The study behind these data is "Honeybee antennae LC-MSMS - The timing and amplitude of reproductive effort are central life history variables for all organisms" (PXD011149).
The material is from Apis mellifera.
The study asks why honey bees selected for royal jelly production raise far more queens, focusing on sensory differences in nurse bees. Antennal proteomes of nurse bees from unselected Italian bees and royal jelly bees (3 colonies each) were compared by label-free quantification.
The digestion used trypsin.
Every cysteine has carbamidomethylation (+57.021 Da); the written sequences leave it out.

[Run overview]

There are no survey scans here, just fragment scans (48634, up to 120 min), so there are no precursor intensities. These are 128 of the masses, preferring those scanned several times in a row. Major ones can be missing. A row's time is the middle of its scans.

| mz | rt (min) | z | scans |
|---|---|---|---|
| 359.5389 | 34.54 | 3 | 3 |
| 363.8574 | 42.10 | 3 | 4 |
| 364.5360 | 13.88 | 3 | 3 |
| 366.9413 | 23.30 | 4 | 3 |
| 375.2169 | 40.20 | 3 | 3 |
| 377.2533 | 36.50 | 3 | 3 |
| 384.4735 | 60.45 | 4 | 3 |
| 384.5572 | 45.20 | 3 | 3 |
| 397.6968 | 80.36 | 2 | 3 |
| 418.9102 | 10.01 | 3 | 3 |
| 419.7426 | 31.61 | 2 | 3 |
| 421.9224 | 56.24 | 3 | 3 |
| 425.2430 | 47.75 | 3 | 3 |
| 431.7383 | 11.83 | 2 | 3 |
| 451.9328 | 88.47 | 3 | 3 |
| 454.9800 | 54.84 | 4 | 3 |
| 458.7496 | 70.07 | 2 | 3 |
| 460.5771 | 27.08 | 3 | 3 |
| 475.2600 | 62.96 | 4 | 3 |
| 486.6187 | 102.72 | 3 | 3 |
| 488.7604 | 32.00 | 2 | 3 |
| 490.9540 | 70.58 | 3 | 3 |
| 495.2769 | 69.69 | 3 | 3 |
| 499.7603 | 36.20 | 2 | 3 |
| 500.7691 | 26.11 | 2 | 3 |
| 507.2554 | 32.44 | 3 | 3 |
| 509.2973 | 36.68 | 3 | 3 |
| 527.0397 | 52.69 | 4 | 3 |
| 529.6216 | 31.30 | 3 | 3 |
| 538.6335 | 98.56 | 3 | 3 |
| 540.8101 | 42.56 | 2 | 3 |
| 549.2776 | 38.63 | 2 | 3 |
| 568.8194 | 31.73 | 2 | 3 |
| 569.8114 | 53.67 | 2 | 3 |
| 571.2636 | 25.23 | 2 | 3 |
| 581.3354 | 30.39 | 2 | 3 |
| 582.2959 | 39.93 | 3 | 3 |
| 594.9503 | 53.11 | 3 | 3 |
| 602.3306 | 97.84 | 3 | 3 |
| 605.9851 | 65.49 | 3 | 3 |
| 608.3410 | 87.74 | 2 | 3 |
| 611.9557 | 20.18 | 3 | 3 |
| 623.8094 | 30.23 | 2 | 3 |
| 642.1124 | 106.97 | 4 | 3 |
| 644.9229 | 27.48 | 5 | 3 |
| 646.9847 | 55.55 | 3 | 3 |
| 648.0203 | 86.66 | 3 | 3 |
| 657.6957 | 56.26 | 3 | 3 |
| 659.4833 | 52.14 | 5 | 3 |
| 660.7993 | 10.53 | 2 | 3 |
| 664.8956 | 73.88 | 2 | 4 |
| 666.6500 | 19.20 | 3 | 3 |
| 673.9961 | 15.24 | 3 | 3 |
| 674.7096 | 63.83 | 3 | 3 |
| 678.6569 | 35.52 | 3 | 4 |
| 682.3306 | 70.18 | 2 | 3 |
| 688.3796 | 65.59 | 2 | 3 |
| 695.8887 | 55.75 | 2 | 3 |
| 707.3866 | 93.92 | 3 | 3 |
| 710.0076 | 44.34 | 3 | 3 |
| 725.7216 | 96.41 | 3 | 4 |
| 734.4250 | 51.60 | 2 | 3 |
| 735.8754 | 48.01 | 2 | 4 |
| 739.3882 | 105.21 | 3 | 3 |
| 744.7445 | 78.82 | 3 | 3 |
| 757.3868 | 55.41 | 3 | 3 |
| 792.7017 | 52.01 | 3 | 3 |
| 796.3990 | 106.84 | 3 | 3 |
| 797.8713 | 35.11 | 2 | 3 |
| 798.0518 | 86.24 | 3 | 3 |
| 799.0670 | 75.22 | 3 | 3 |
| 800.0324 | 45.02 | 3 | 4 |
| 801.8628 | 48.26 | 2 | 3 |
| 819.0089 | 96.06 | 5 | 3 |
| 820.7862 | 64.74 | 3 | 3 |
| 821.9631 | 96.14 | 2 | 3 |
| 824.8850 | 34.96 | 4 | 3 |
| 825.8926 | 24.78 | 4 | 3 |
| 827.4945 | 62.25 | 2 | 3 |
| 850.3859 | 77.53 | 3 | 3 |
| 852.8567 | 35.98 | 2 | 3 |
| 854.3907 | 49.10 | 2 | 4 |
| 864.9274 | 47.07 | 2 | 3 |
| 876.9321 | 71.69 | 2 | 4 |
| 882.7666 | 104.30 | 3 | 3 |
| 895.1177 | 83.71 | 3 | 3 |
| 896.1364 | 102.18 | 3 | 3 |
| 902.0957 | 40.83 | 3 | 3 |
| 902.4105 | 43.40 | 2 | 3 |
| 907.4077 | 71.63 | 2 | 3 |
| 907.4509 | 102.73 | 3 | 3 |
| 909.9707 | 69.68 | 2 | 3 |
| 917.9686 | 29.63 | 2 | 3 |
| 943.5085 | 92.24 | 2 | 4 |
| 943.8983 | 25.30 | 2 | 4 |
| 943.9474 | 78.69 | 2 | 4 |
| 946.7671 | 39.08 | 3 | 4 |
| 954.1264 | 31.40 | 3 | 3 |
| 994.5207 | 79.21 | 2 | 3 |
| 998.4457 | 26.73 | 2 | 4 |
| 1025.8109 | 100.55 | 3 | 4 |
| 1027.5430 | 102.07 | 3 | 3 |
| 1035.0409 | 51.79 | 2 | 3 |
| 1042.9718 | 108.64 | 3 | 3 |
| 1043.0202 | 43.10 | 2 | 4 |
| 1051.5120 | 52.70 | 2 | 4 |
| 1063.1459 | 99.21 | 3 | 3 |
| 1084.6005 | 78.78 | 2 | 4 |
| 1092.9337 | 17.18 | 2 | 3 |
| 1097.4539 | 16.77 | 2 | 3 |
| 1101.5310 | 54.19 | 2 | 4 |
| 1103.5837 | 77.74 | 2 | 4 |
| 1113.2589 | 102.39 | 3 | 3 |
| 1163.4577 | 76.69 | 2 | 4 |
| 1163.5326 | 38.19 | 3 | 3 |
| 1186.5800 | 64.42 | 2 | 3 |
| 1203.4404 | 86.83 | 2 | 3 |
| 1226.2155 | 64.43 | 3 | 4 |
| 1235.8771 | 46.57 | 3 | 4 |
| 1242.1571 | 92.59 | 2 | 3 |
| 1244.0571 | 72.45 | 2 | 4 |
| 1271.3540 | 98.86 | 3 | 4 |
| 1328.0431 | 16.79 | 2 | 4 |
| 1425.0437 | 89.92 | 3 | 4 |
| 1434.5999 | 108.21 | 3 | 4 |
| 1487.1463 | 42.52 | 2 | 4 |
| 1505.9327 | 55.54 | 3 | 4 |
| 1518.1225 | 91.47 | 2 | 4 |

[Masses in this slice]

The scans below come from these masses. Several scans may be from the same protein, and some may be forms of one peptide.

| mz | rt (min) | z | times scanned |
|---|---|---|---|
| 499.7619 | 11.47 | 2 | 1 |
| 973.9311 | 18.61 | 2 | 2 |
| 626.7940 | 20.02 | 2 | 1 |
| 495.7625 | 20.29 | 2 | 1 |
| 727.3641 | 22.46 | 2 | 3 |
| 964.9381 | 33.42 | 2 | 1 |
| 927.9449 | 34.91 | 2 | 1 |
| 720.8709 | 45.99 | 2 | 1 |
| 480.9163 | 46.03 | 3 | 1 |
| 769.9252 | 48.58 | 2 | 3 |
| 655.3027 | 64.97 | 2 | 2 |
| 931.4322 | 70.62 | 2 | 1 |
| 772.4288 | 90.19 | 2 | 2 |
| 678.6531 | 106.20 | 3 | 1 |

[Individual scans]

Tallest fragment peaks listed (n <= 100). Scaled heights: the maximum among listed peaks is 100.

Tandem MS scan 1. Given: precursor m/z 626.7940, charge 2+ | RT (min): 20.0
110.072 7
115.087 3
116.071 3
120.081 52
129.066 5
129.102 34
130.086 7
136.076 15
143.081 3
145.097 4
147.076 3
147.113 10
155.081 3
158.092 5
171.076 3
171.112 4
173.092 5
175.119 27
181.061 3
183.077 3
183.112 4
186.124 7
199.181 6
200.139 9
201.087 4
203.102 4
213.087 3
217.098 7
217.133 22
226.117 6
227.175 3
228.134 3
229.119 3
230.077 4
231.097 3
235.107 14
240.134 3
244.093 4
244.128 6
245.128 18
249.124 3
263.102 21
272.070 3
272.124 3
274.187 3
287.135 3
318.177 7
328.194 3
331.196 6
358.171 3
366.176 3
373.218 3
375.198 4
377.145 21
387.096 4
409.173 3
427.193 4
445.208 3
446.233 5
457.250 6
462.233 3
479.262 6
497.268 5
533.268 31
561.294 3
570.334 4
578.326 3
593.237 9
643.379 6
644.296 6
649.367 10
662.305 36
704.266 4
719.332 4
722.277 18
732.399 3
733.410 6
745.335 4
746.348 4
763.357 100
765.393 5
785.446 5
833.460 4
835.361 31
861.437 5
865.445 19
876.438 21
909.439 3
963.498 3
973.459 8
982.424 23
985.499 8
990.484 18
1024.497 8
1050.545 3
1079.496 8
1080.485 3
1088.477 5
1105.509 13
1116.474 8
ID: FDNLTESAAER
Assignment confidence: 99%
Source protein: Microtubule-actin cross-linking factor 1 isoform X1 (LOC408779, A0A7M7MKD6)
Marked peaks: AA-CO internal at 115.087; F immonium at 120.081; AA internal at 143.081; y1-NH3 at 158.092; AE-CO internal at 173.092; y1 at 175.119; AE-H2O internal at 183.077; NL-CO internal at 200.139; AE internal at 201.087; TE-CO internal at 203.102; TE-H2O internal at 213.087; NL internal at 228.134; DN internal at 230.077; TE internal at 231.097; a2 at 235.107; b2 at 263.102; AAE internal at 272.124; y2-NH3 at 287.135; y3-NH3 at 358.171; y3 at 375.198; b3 at 377.145; y4 at 446.233; y5 at 533.268; y6-H2O at 644.296; y6 at 662.305; y7 at 763.357; y8 at 876.438; y9-NH3 at 973.459; y9 at 990.484; y10-NH3 at 1088.477; y10 at 1105.509

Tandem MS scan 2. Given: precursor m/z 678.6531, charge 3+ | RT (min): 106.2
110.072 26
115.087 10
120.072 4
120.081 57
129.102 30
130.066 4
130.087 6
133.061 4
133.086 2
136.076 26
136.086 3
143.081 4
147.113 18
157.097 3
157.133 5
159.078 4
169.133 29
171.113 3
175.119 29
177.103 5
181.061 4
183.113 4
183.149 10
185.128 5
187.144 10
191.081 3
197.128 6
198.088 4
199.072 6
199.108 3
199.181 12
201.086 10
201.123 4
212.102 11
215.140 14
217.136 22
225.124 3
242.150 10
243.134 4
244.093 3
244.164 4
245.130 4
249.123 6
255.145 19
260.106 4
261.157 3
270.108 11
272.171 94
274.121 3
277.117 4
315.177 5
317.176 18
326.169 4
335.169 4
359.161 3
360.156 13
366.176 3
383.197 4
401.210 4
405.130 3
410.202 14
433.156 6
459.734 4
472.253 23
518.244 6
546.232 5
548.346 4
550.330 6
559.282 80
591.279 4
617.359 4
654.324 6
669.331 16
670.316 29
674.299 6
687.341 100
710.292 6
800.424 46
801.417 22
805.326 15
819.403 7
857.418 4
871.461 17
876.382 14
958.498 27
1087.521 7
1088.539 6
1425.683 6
ID: LMDWMQAAESALQSAEPR
Assignment confidence: 99%
Source protein: Microtubule-actin cross-linking factor 1 isoform X1 (LOC408779, A0A7M7MKD6)
Marked peaks: AA-CO internal at 115.087; AA internal at 143.081; AL-CO internal at 157.133; y1 at 175.119; AL internal at 185.128; AE internal at 201.086; a2 at 217.136; LQ internal at 242.150; b2 at 245.130; y2-NH3 at 255.145; MQ internal at 260.106; y2 at 272.171; y6-H2O++ at 335.169; b3 at 360.156; y3-H2O at 383.197; y3 at 401.210; MDW internal at 433.156; y4 at 472.253; a4 at 518.244; b4 at 546.232; y5 at 559.282; y6-H2O at 669.331; y6-NH3 at 670.316; y6 at 687.341; y7 at 800.424; b6 at 805.326; y8 at 871.461; b7 at 876.382; y9 at 958.498; y10 at 1087.521

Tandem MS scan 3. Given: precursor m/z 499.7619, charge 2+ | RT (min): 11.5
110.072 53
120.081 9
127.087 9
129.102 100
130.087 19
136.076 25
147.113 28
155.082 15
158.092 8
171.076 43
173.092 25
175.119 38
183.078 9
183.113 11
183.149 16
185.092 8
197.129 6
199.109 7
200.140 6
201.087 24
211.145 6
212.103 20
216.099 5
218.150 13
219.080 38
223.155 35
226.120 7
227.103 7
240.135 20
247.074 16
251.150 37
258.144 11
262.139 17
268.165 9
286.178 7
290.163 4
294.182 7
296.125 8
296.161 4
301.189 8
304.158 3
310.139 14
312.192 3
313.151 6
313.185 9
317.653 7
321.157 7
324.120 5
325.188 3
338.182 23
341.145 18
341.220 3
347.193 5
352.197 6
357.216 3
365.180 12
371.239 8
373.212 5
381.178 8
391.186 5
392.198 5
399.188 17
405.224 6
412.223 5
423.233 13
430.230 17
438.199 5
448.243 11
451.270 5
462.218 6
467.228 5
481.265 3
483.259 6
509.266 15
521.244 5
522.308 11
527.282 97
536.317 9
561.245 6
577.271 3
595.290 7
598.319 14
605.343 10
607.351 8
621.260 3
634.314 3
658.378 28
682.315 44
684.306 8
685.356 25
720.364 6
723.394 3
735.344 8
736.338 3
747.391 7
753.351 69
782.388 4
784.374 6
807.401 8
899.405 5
ID: EALSAPPDAK
Assignment confidence: 99%
Source protein: COP9 signalosome complex subunit 7b isoform X1 (411843, A0A7M7MU09)
Marked peaks: y1-H2O at 129.102; y1-NH3 at 130.087; y1 at 147.113; a2 at 173.092; b2-H2O at 183.078; y2-H2O at 200.140; b2 at 201.087; y2 at 218.150; a3 at 286.178; b3-H2O at 296.161; PPD internal at 310.139; APPD internal at 381.178; y4-H2O at 412.223; y4 at 430.230; y5 at 527.282; y6 at 598.319; y7 at 685.356

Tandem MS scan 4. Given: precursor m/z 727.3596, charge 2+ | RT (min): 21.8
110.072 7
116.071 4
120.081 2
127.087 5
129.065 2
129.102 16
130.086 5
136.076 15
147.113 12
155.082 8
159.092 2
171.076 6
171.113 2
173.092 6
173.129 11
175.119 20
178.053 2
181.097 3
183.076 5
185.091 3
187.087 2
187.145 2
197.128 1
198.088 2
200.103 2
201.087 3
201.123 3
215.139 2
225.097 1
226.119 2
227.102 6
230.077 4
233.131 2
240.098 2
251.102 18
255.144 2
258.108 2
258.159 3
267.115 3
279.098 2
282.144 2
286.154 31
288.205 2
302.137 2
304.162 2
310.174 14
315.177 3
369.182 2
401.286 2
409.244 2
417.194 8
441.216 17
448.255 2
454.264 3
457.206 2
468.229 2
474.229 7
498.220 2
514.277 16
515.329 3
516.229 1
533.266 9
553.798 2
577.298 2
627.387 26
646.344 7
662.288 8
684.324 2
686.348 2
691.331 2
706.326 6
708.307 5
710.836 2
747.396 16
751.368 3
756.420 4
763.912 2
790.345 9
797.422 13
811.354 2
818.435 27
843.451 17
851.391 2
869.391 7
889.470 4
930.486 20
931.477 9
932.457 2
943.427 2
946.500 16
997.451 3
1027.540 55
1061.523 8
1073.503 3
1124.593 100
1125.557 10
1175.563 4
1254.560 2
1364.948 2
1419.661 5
ID: EAEPPSSEPEIIR
Assignment confidence: 99%
Source protein: Microtubule-actin cross-linking factor 1 isoform X1 (LOC408779, A0A7M7MKD6)
Marked peaks: a2 at 173.092; y1 at 175.119; b2-H2O at 183.076; b2 at 201.087; PPS internal at 282.144; y2 at 288.205; a3 at 302.137; y3 at 401.286; PPSSE internal at 498.220; y9++ at 514.277; y10-H2O++ at 553.798; y5 at 627.387; y6 at 756.420; y7 at 843.451; y8 at 930.486; y9 at 1027.540; y10 at 1124.593

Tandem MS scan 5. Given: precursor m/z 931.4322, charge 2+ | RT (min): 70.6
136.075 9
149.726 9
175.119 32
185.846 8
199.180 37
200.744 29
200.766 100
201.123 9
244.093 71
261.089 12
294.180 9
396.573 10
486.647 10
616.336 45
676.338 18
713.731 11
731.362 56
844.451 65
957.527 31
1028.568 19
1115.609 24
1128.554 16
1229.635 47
ID: DQMEENSALIDELAQR
Assignment confidence: 99%
Source protein: Microtubule-actin cross-linking factor 1 isoform X1 (LOC408779, A0A7M7MKD6)
Marked peaks: y1 at 175.119; b2 at 244.093; ME internal at 261.089; y5 at 616.336; y6 at 731.362; y7 at 844.451; y8 at 957.527; y9 at 1028.568; y10 at 1115.609; y11 at 1229.635

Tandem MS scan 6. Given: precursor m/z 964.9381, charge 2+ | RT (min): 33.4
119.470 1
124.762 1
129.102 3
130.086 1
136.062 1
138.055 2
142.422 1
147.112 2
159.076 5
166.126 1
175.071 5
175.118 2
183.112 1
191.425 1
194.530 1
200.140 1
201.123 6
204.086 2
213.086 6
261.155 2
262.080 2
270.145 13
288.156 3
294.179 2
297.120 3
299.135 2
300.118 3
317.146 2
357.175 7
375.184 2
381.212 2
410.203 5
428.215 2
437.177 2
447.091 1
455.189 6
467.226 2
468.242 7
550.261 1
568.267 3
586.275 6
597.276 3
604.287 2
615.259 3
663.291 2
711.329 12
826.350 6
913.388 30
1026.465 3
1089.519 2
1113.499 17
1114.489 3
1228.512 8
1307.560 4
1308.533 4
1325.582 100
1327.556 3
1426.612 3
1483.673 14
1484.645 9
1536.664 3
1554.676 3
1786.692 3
ID: SSLSAGTPDSLSDNESSFK
Assignment confidence: 99%
Source protein: Microtubule-actin cross-linking factor 1 isoform X1 (LOC408779, A0A7M7MKD6)
Marked peaks: y1-H2O at 129.102; y1-NH3 at 130.086; y1 at 147.112; SA internal at 159.076; b2 at 175.071; SL-H2O internal at 183.112; SL internal at 201.123; PD internal at 213.086; b3-H2O at 270.145; b3 at 288.156; y2 at 294.179; PDS internal at 300.118; SAGT internal at 317.146; b4-H2O at 357.175; b4 at 375.184; y3 at 381.212; b5-H2O at 428.215; y4 at 468.242; b7-H2O at 586.275; y5 at 597.276; b7 at 604.287; PDSLSD internal at 615.259; y12++ at 663.291; y6 at 711.329; y7 at 826.350; y8 at 913.388; y9 at 1026.465; y10 at 1113.499; y11 at 1228.512; y12-H2O at 1307.560; y12-NH3 at 1308.533; y12 at 1325.582; y13 at 1426.612; y14 at 1483.673; y15-H2O at 1536.664; y15 at 1554.676

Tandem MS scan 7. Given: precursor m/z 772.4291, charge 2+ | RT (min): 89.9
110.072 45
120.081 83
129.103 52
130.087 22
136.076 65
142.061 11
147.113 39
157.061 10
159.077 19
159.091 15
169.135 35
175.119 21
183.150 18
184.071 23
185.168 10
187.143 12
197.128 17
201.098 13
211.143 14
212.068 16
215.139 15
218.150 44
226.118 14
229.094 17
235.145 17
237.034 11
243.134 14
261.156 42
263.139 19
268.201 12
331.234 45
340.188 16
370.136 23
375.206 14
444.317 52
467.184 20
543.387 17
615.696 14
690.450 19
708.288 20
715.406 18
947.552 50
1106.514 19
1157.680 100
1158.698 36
ID: SANNPLEQFVLLAK
Assignment confidence: 99%
Source protein: COP9 signalosome complex subunit 7b isoform X1 (411843, A0A7M7MU09)
Marked peaks: F immonium at 120.081; y1-H2O at 129.103; y1-NH3 at 130.087; y1 at 147.113; b2 at 159.077; PL-CO internal at 183.150; NN-CO internal at 201.098; PL internal at 211.143; LE-CO internal at 215.139; y2 at 218.150; NN internal at 229.094; LE internal at 243.134; y3 at 331.234; PLE internal at 340.188; b4-NH3 at 370.136; y4 at 444.317; b5-NH3 at 467.184; y5 at 543.387; y6 at 690.450; y8 at 947.552; y10 at 1157.680

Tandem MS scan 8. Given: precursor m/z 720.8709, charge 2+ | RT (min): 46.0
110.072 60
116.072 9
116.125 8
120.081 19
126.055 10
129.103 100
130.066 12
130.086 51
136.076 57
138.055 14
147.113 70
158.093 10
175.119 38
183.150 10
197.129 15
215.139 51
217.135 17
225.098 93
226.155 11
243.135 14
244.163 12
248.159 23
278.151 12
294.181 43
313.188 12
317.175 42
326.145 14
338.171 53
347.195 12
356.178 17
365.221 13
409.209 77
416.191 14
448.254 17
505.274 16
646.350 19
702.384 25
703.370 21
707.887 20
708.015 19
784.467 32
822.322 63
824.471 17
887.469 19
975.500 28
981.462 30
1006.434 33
ID: SHTLDDALQIAEK
Assignment confidence: 98%
Source protein: Microtubule-actin cross-linking factor 1 isoform X1 (LOC408779, A0A7M7MKD6)
Marked peaks: H immonium at 110.072; y1-H2O at 129.103; y1-NH3 at 130.086; y1 at 147.113; b2 at 225.098; ALQ internal at 313.188; b3 at 326.145; y3 at 347.195; b9 at 981.462

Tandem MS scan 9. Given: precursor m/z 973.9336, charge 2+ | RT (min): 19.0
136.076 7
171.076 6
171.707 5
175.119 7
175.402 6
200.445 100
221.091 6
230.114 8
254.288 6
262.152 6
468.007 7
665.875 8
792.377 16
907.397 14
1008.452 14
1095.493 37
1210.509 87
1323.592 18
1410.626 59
ID: YGSTQSLDSTDESTNVSR
Assignment confidence: 99%
Source protein: Microtubule-actin cross-linking factor 1 isoform X1 (LOC408779, A0A7M7MKD6)
Marked peaks: Y immonium at 136.076; y1 at 175.119; b2 at 221.091; TQ internal at 230.114; y2 at 262.152; y7 at 792.377; y8 at 907.397; y9 at 1008.452; y10 at 1095.493; y11 at 1210.509; y12 at 1323.592; y13 at 1410.626

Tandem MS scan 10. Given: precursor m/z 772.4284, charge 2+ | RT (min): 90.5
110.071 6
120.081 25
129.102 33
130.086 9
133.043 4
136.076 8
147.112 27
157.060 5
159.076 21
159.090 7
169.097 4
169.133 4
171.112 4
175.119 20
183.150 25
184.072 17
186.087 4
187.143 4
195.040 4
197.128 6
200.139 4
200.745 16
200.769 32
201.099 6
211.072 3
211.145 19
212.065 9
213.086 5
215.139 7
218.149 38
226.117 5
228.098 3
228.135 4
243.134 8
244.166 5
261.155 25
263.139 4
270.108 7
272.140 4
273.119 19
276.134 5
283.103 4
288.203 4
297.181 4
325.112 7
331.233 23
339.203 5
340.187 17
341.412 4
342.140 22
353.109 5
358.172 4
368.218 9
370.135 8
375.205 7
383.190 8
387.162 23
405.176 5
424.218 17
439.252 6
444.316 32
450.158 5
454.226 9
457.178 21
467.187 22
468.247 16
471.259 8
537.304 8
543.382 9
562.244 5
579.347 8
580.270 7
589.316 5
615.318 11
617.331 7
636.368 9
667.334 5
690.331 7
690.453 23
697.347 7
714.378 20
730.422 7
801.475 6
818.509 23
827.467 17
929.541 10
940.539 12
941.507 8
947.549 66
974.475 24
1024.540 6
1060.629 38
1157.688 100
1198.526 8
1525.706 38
Same precursor as scan 7. Shared peaks include that scan's y1, y2, y3, y4, y5, y6, y8 and y10.
ID: SANNPLEQFVLLAK
Assignment confidence: 99%
Source protein: COP9 signalosome complex subunit 7b isoform X1 (411843, A0A7M7MU09)
Marked peaks: F immonium at 120.081; y1-H2O at 129.102; y1-NH3 at 130.086; y1 at 147.112; b2 at 159.076; PL-CO internal at 183.150; AN internal at 186.087; y2-H2O at 200.139; PL internal at 211.145; LE-CO internal at 215.139; y2 at 218.149; LE internal at 243.134; b3 at 273.119; QF internal at 276.134; y3 at 331.233; PLE internal at 340.187; b4-NH3 at 370.135; b4 at 387.162; EQF internal at 405.176; y4 at 444.316; NPLE internal at 454.226; b5-NH3 at 467.187; PLEQ internal at 468.247; y5 at 543.382; y10++ at 579.347; b6-NH3 at 580.270; y11++ at 636.368; y6 at 690.453; PLEQFV internal at 714.378; y7-NH3 at 801.475; y7 at 818.509; y8-H2O at 929.541; y8 at 947.549; y9 at 1060.629; y10 at 1157.688

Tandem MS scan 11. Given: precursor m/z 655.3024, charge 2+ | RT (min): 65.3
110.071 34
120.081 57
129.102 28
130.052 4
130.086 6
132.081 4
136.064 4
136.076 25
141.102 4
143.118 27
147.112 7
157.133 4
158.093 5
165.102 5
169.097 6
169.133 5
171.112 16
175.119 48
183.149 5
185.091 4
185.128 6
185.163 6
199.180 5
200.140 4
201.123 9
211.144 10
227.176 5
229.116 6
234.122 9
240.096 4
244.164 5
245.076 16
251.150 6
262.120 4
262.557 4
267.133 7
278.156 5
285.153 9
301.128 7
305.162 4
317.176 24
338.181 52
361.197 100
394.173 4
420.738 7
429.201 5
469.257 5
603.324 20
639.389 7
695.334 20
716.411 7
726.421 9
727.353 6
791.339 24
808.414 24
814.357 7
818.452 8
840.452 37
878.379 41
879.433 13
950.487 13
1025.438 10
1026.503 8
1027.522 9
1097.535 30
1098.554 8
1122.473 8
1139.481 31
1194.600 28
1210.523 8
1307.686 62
ID: VANFSWEDWR
Assignment confidence: 99%
Source protein: Microtubule-actin cross-linking factor 1 isoform X1 (LOC408779, A0A7M7MKD6)
Marked peaks: F immonium at 120.081; a2 at 143.118; y1-NH3 at 158.093; b2 at 171.112; y1 at 175.119; b3 at 285.153; y2 at 361.197; y5 at 791.339; y6 at 878.379; y7 at 1025.438; y8-NH3 at 1122.473; y8 at 1139.481; y9 at 1210.523

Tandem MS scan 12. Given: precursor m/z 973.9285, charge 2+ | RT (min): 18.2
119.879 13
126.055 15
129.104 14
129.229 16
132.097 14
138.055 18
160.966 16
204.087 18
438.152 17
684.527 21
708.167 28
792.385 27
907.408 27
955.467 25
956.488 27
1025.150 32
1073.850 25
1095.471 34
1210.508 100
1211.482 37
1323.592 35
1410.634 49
Same precursor as scan 9. Recurring here: that scan's y7, y8, y10, y11, y12 and y13.
ID: YGSTQSLDSTDESTNVSR
Assignment confidence: 90%
Source protein: Microtubule-actin cross-linking factor 1 isoform X1 (LOC408779, A0A7M7MKD6)
Marked peaks: y7 at 792.385; y8 at 907.408; y10 at 1095.471; y11 at 1210.508; y12 at 1323.592; y13 at 1410.634

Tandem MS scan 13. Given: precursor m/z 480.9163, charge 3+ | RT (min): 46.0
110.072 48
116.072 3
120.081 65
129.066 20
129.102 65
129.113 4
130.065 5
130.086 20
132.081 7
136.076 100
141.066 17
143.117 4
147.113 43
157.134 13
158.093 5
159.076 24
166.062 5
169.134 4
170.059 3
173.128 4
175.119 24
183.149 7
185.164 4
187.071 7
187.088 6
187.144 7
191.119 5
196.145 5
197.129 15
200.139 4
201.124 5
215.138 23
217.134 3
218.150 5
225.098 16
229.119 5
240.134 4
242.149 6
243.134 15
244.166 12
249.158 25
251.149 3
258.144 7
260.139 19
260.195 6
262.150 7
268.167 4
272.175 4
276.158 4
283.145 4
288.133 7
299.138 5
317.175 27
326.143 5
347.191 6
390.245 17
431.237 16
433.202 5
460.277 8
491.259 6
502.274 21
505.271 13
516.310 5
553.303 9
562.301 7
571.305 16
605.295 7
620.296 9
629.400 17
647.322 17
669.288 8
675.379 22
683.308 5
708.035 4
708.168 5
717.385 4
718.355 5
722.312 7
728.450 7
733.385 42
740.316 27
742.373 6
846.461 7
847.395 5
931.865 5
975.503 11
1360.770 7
Same neutral mass as scan 8, at another charge and at about the same time. Shared peaks include that scan's b2, b3, y1 and y3.
ID: SHTLDDALQIAEK
Assignment confidence: 99%
Source protein: Microtubule-actin cross-linking factor 1 isoform X1 (LOC408779, A0A7M7MKD6)
Marked peaks: H immonium at 110.072; y1-H2O at 129.102; y1-NH3 at 130.086; y1 at 147.113; b2 at 225.098; y2-H2O at 258.144; y2 at 276.158; b3 at 326.143; y3 at 347.191; y4 at 460.277; y5-NH3 at 571.305; b6 at 669.288; b7-H2O at 722.312; b7 at 740.316

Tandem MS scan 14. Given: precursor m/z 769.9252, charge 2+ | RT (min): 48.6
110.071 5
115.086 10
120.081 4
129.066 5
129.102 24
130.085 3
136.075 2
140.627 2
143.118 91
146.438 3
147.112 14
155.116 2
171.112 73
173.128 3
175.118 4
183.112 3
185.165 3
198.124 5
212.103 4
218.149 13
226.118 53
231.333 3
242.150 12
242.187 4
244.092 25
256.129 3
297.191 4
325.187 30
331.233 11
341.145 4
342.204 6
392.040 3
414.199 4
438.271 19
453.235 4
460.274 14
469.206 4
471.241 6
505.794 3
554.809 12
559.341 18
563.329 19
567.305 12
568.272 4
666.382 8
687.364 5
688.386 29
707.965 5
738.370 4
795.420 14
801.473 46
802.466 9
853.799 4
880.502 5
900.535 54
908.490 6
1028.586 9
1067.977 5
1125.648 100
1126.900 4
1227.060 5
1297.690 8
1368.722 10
ID: AVAGDPQVIEVELAK
Assignment confidence: 99%
Source protein: Microtubule-actin cross-linking factor 1 isoform X1 (LOC408779, A0A7M7MKD6)
Marked peaks: AG internal at 129.066; y1-H2O at 129.102; y1-NH3 at 130.085; a2 at 143.118; y1 at 147.112; b2 at 171.112; PQ-CO internal at 198.124; y2 at 218.149; PQ internal at 226.118; b3 at 242.150; AGD internal at 244.092; PQV internal at 325.187; y3 at 331.233; DPQ internal at 341.145; VIE internal at 342.204; b5 at 414.199; PQVI internal at 438.271; y4 at 460.274; IEVE internal at 471.241; y9-H2O++ at 505.794; y10-NH3++ at 554.809; y5 at 559.341; y10++ at 563.329; PQVIEV internal at 666.382; y6 at 688.386; b8 at 738.370; y7 at 801.473; y8 at 900.535; y9 at 1028.586; y10 at 1125.648; y12 at 1297.690; y13 at 1368.722

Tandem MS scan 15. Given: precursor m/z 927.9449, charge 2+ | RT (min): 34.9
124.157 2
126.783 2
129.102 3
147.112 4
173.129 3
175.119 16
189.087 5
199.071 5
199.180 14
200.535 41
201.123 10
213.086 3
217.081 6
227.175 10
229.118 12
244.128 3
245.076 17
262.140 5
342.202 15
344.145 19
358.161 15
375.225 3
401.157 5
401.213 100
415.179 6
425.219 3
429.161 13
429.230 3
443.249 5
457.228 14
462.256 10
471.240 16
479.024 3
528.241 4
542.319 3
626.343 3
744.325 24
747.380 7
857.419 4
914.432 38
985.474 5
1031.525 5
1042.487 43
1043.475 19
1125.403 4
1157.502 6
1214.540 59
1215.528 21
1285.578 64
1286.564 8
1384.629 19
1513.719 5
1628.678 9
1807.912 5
ID: ILDEVAGDGAGLGGNDPER
Assignment confidence: 99%
Source protein: Microtubule-actin cross-linking factor 1 isoform X1 (LOC408779, A0A7M7MKD6)
Marked peaks: y1 at 175.119; a2 at 199.180; LD-CO internal at 201.123; DP internal at 213.086; DE-CO internal at 217.081; b2 at 227.175; LD internal at 229.118; DE internal at 245.076; b3 at 342.202; DEV internal at 344.145; LDE internal at 358.161; y3 at 401.213; DEVA internal at 415.179; a4 at 443.249; LDEV internal at 457.228; b4 at 471.240; y7 at 744.325; y8 at 857.419; y9 at 914.432; y10 at 985.474; y11 at 1042.487; y12 at 1157.502; y13 at 1214.540; y14 at 1285.578; y15 at 1384.629

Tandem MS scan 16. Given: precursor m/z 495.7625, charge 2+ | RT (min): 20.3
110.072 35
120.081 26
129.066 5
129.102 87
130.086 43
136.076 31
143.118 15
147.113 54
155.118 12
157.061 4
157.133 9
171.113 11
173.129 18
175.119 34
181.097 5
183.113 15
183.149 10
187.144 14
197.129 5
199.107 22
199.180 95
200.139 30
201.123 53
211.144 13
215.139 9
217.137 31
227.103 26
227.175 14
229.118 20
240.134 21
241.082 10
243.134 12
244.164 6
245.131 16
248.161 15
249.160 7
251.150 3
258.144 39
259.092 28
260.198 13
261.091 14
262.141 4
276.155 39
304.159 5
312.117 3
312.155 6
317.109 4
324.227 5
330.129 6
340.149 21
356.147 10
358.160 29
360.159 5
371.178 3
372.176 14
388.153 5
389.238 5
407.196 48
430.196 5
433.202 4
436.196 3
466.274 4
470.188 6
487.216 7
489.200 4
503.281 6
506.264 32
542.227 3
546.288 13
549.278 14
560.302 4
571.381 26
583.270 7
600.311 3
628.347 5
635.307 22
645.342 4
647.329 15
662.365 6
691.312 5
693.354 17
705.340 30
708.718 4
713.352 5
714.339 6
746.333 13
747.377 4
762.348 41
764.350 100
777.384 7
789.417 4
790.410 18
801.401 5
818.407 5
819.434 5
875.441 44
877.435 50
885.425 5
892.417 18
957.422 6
ID: IIEEVMEK
Assignment confidence: 99%
Source protein: ER membrane protein complex subunit 8/9 homolog (LOC552372, A0A7M7RAT6)
Marked peaks: y1-H2O at 129.102; y1-NH3 at 130.086; y1 at 147.113; a2 at 199.180; b2 at 227.175; y2-H2O at 258.144; y2 at 276.155; EEV-H2O internal at 340.149; EEV internal at 358.160; EVM internal at 360.159; IEE internal at 372.176; y3 at 407.196; EEVM internal at 489.200; y4 at 506.264; y5 at 635.307; y6-H2O at 746.333; y6 at 764.350; y7 at 877.435

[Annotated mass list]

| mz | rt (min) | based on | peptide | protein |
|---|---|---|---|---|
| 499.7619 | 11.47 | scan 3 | EALSAPPDAK | COP9 signalosome complex subunit 7b isoform X1 (A0A7M7MU09) |
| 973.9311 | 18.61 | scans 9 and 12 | YGSTQSLDSTDESTNVSR | Microtubule-actin cross-linking factor 1 isoform X1 (A0A7M7MKD6) |
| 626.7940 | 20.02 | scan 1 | FDNLTESAAER | Microtubule-actin cross-linking factor 1 isoform X1 (A0A7M7MKD6) |
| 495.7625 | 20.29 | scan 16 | IIEEVMEK | ER membrane protein complex subunit 8/9 homolog (A0A7M7RAT6) |
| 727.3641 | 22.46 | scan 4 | EAEPPSSEPEIIR | Microtubule-actin cross-linking factor 1 isoform X1 (A0A7M7MKD6) |
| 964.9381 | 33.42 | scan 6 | SSLSAGTPDSLSDNESSFK | Microtubule-actin cross-linking factor 1 isoform X1 (A0A7M7MKD6) |
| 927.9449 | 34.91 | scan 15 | ILDEVAGDGAGLGGNDPER | Microtubule-actin cross-linking factor 1 isoform X1 (A0A7M7MKD6) |
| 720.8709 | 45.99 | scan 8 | SHTLDDALQIAEK | Microtubule-actin cross-linking factor 1 isoform X1 (A0A7M7MKD6) |
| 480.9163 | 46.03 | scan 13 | SHTLDDALQIAEK | Microtubule-actin cross-linking factor 1 isoform X1 (A0A7M7MKD6) |
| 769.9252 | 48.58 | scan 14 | AVAGDPQVIEVELAK | Microtubule-actin cross-linking factor 1 isoform X1 (A0A7M7MKD6) |
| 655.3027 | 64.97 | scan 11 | VANFSWEDWR | Microtubule-actin cross-linking factor 1 isoform X1 (A0A7M7MKD6) |
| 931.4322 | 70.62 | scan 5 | DQMEENSALIDELAQR | Microtubule-actin cross-linking factor 1 isoform X1 (A0A7M7MKD6) |
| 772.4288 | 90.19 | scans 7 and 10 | SANNPLEQFVLLAK | COP9 signalosome complex subunit 7b isoform X1 (A0A7M7MU09) |
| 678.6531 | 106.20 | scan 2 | LMDWMQAAESALQSAEPR | Microtubule-actin cross-linking factor 1 isoform X1 (A0A7M7MKD6) |

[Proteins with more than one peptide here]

- Scans 1, 2, 4, 5, 6, 8, 9, 11, 12, 13, 14 and 15: 10 peptides of Microtubule-actin cross-linking factor 1 isoform X1 (LOC408779, A0A7M7MKD6). These scans cover residues 6006-6016, 6255-6272, 6367-6379, 6599-6614, 6665-6677, 6923-6937, 7245-7263, 7712-7721, 7969-7987 and 8041-8058 of its 8249 residues.
- Scans 3, 7 and 10: 2 peptides of COP9 signalosome complex subunit 7b isoform X1 (411843, A0A7M7MU09). These scans cover residues 10-23 and 253-262 of its 332 residues.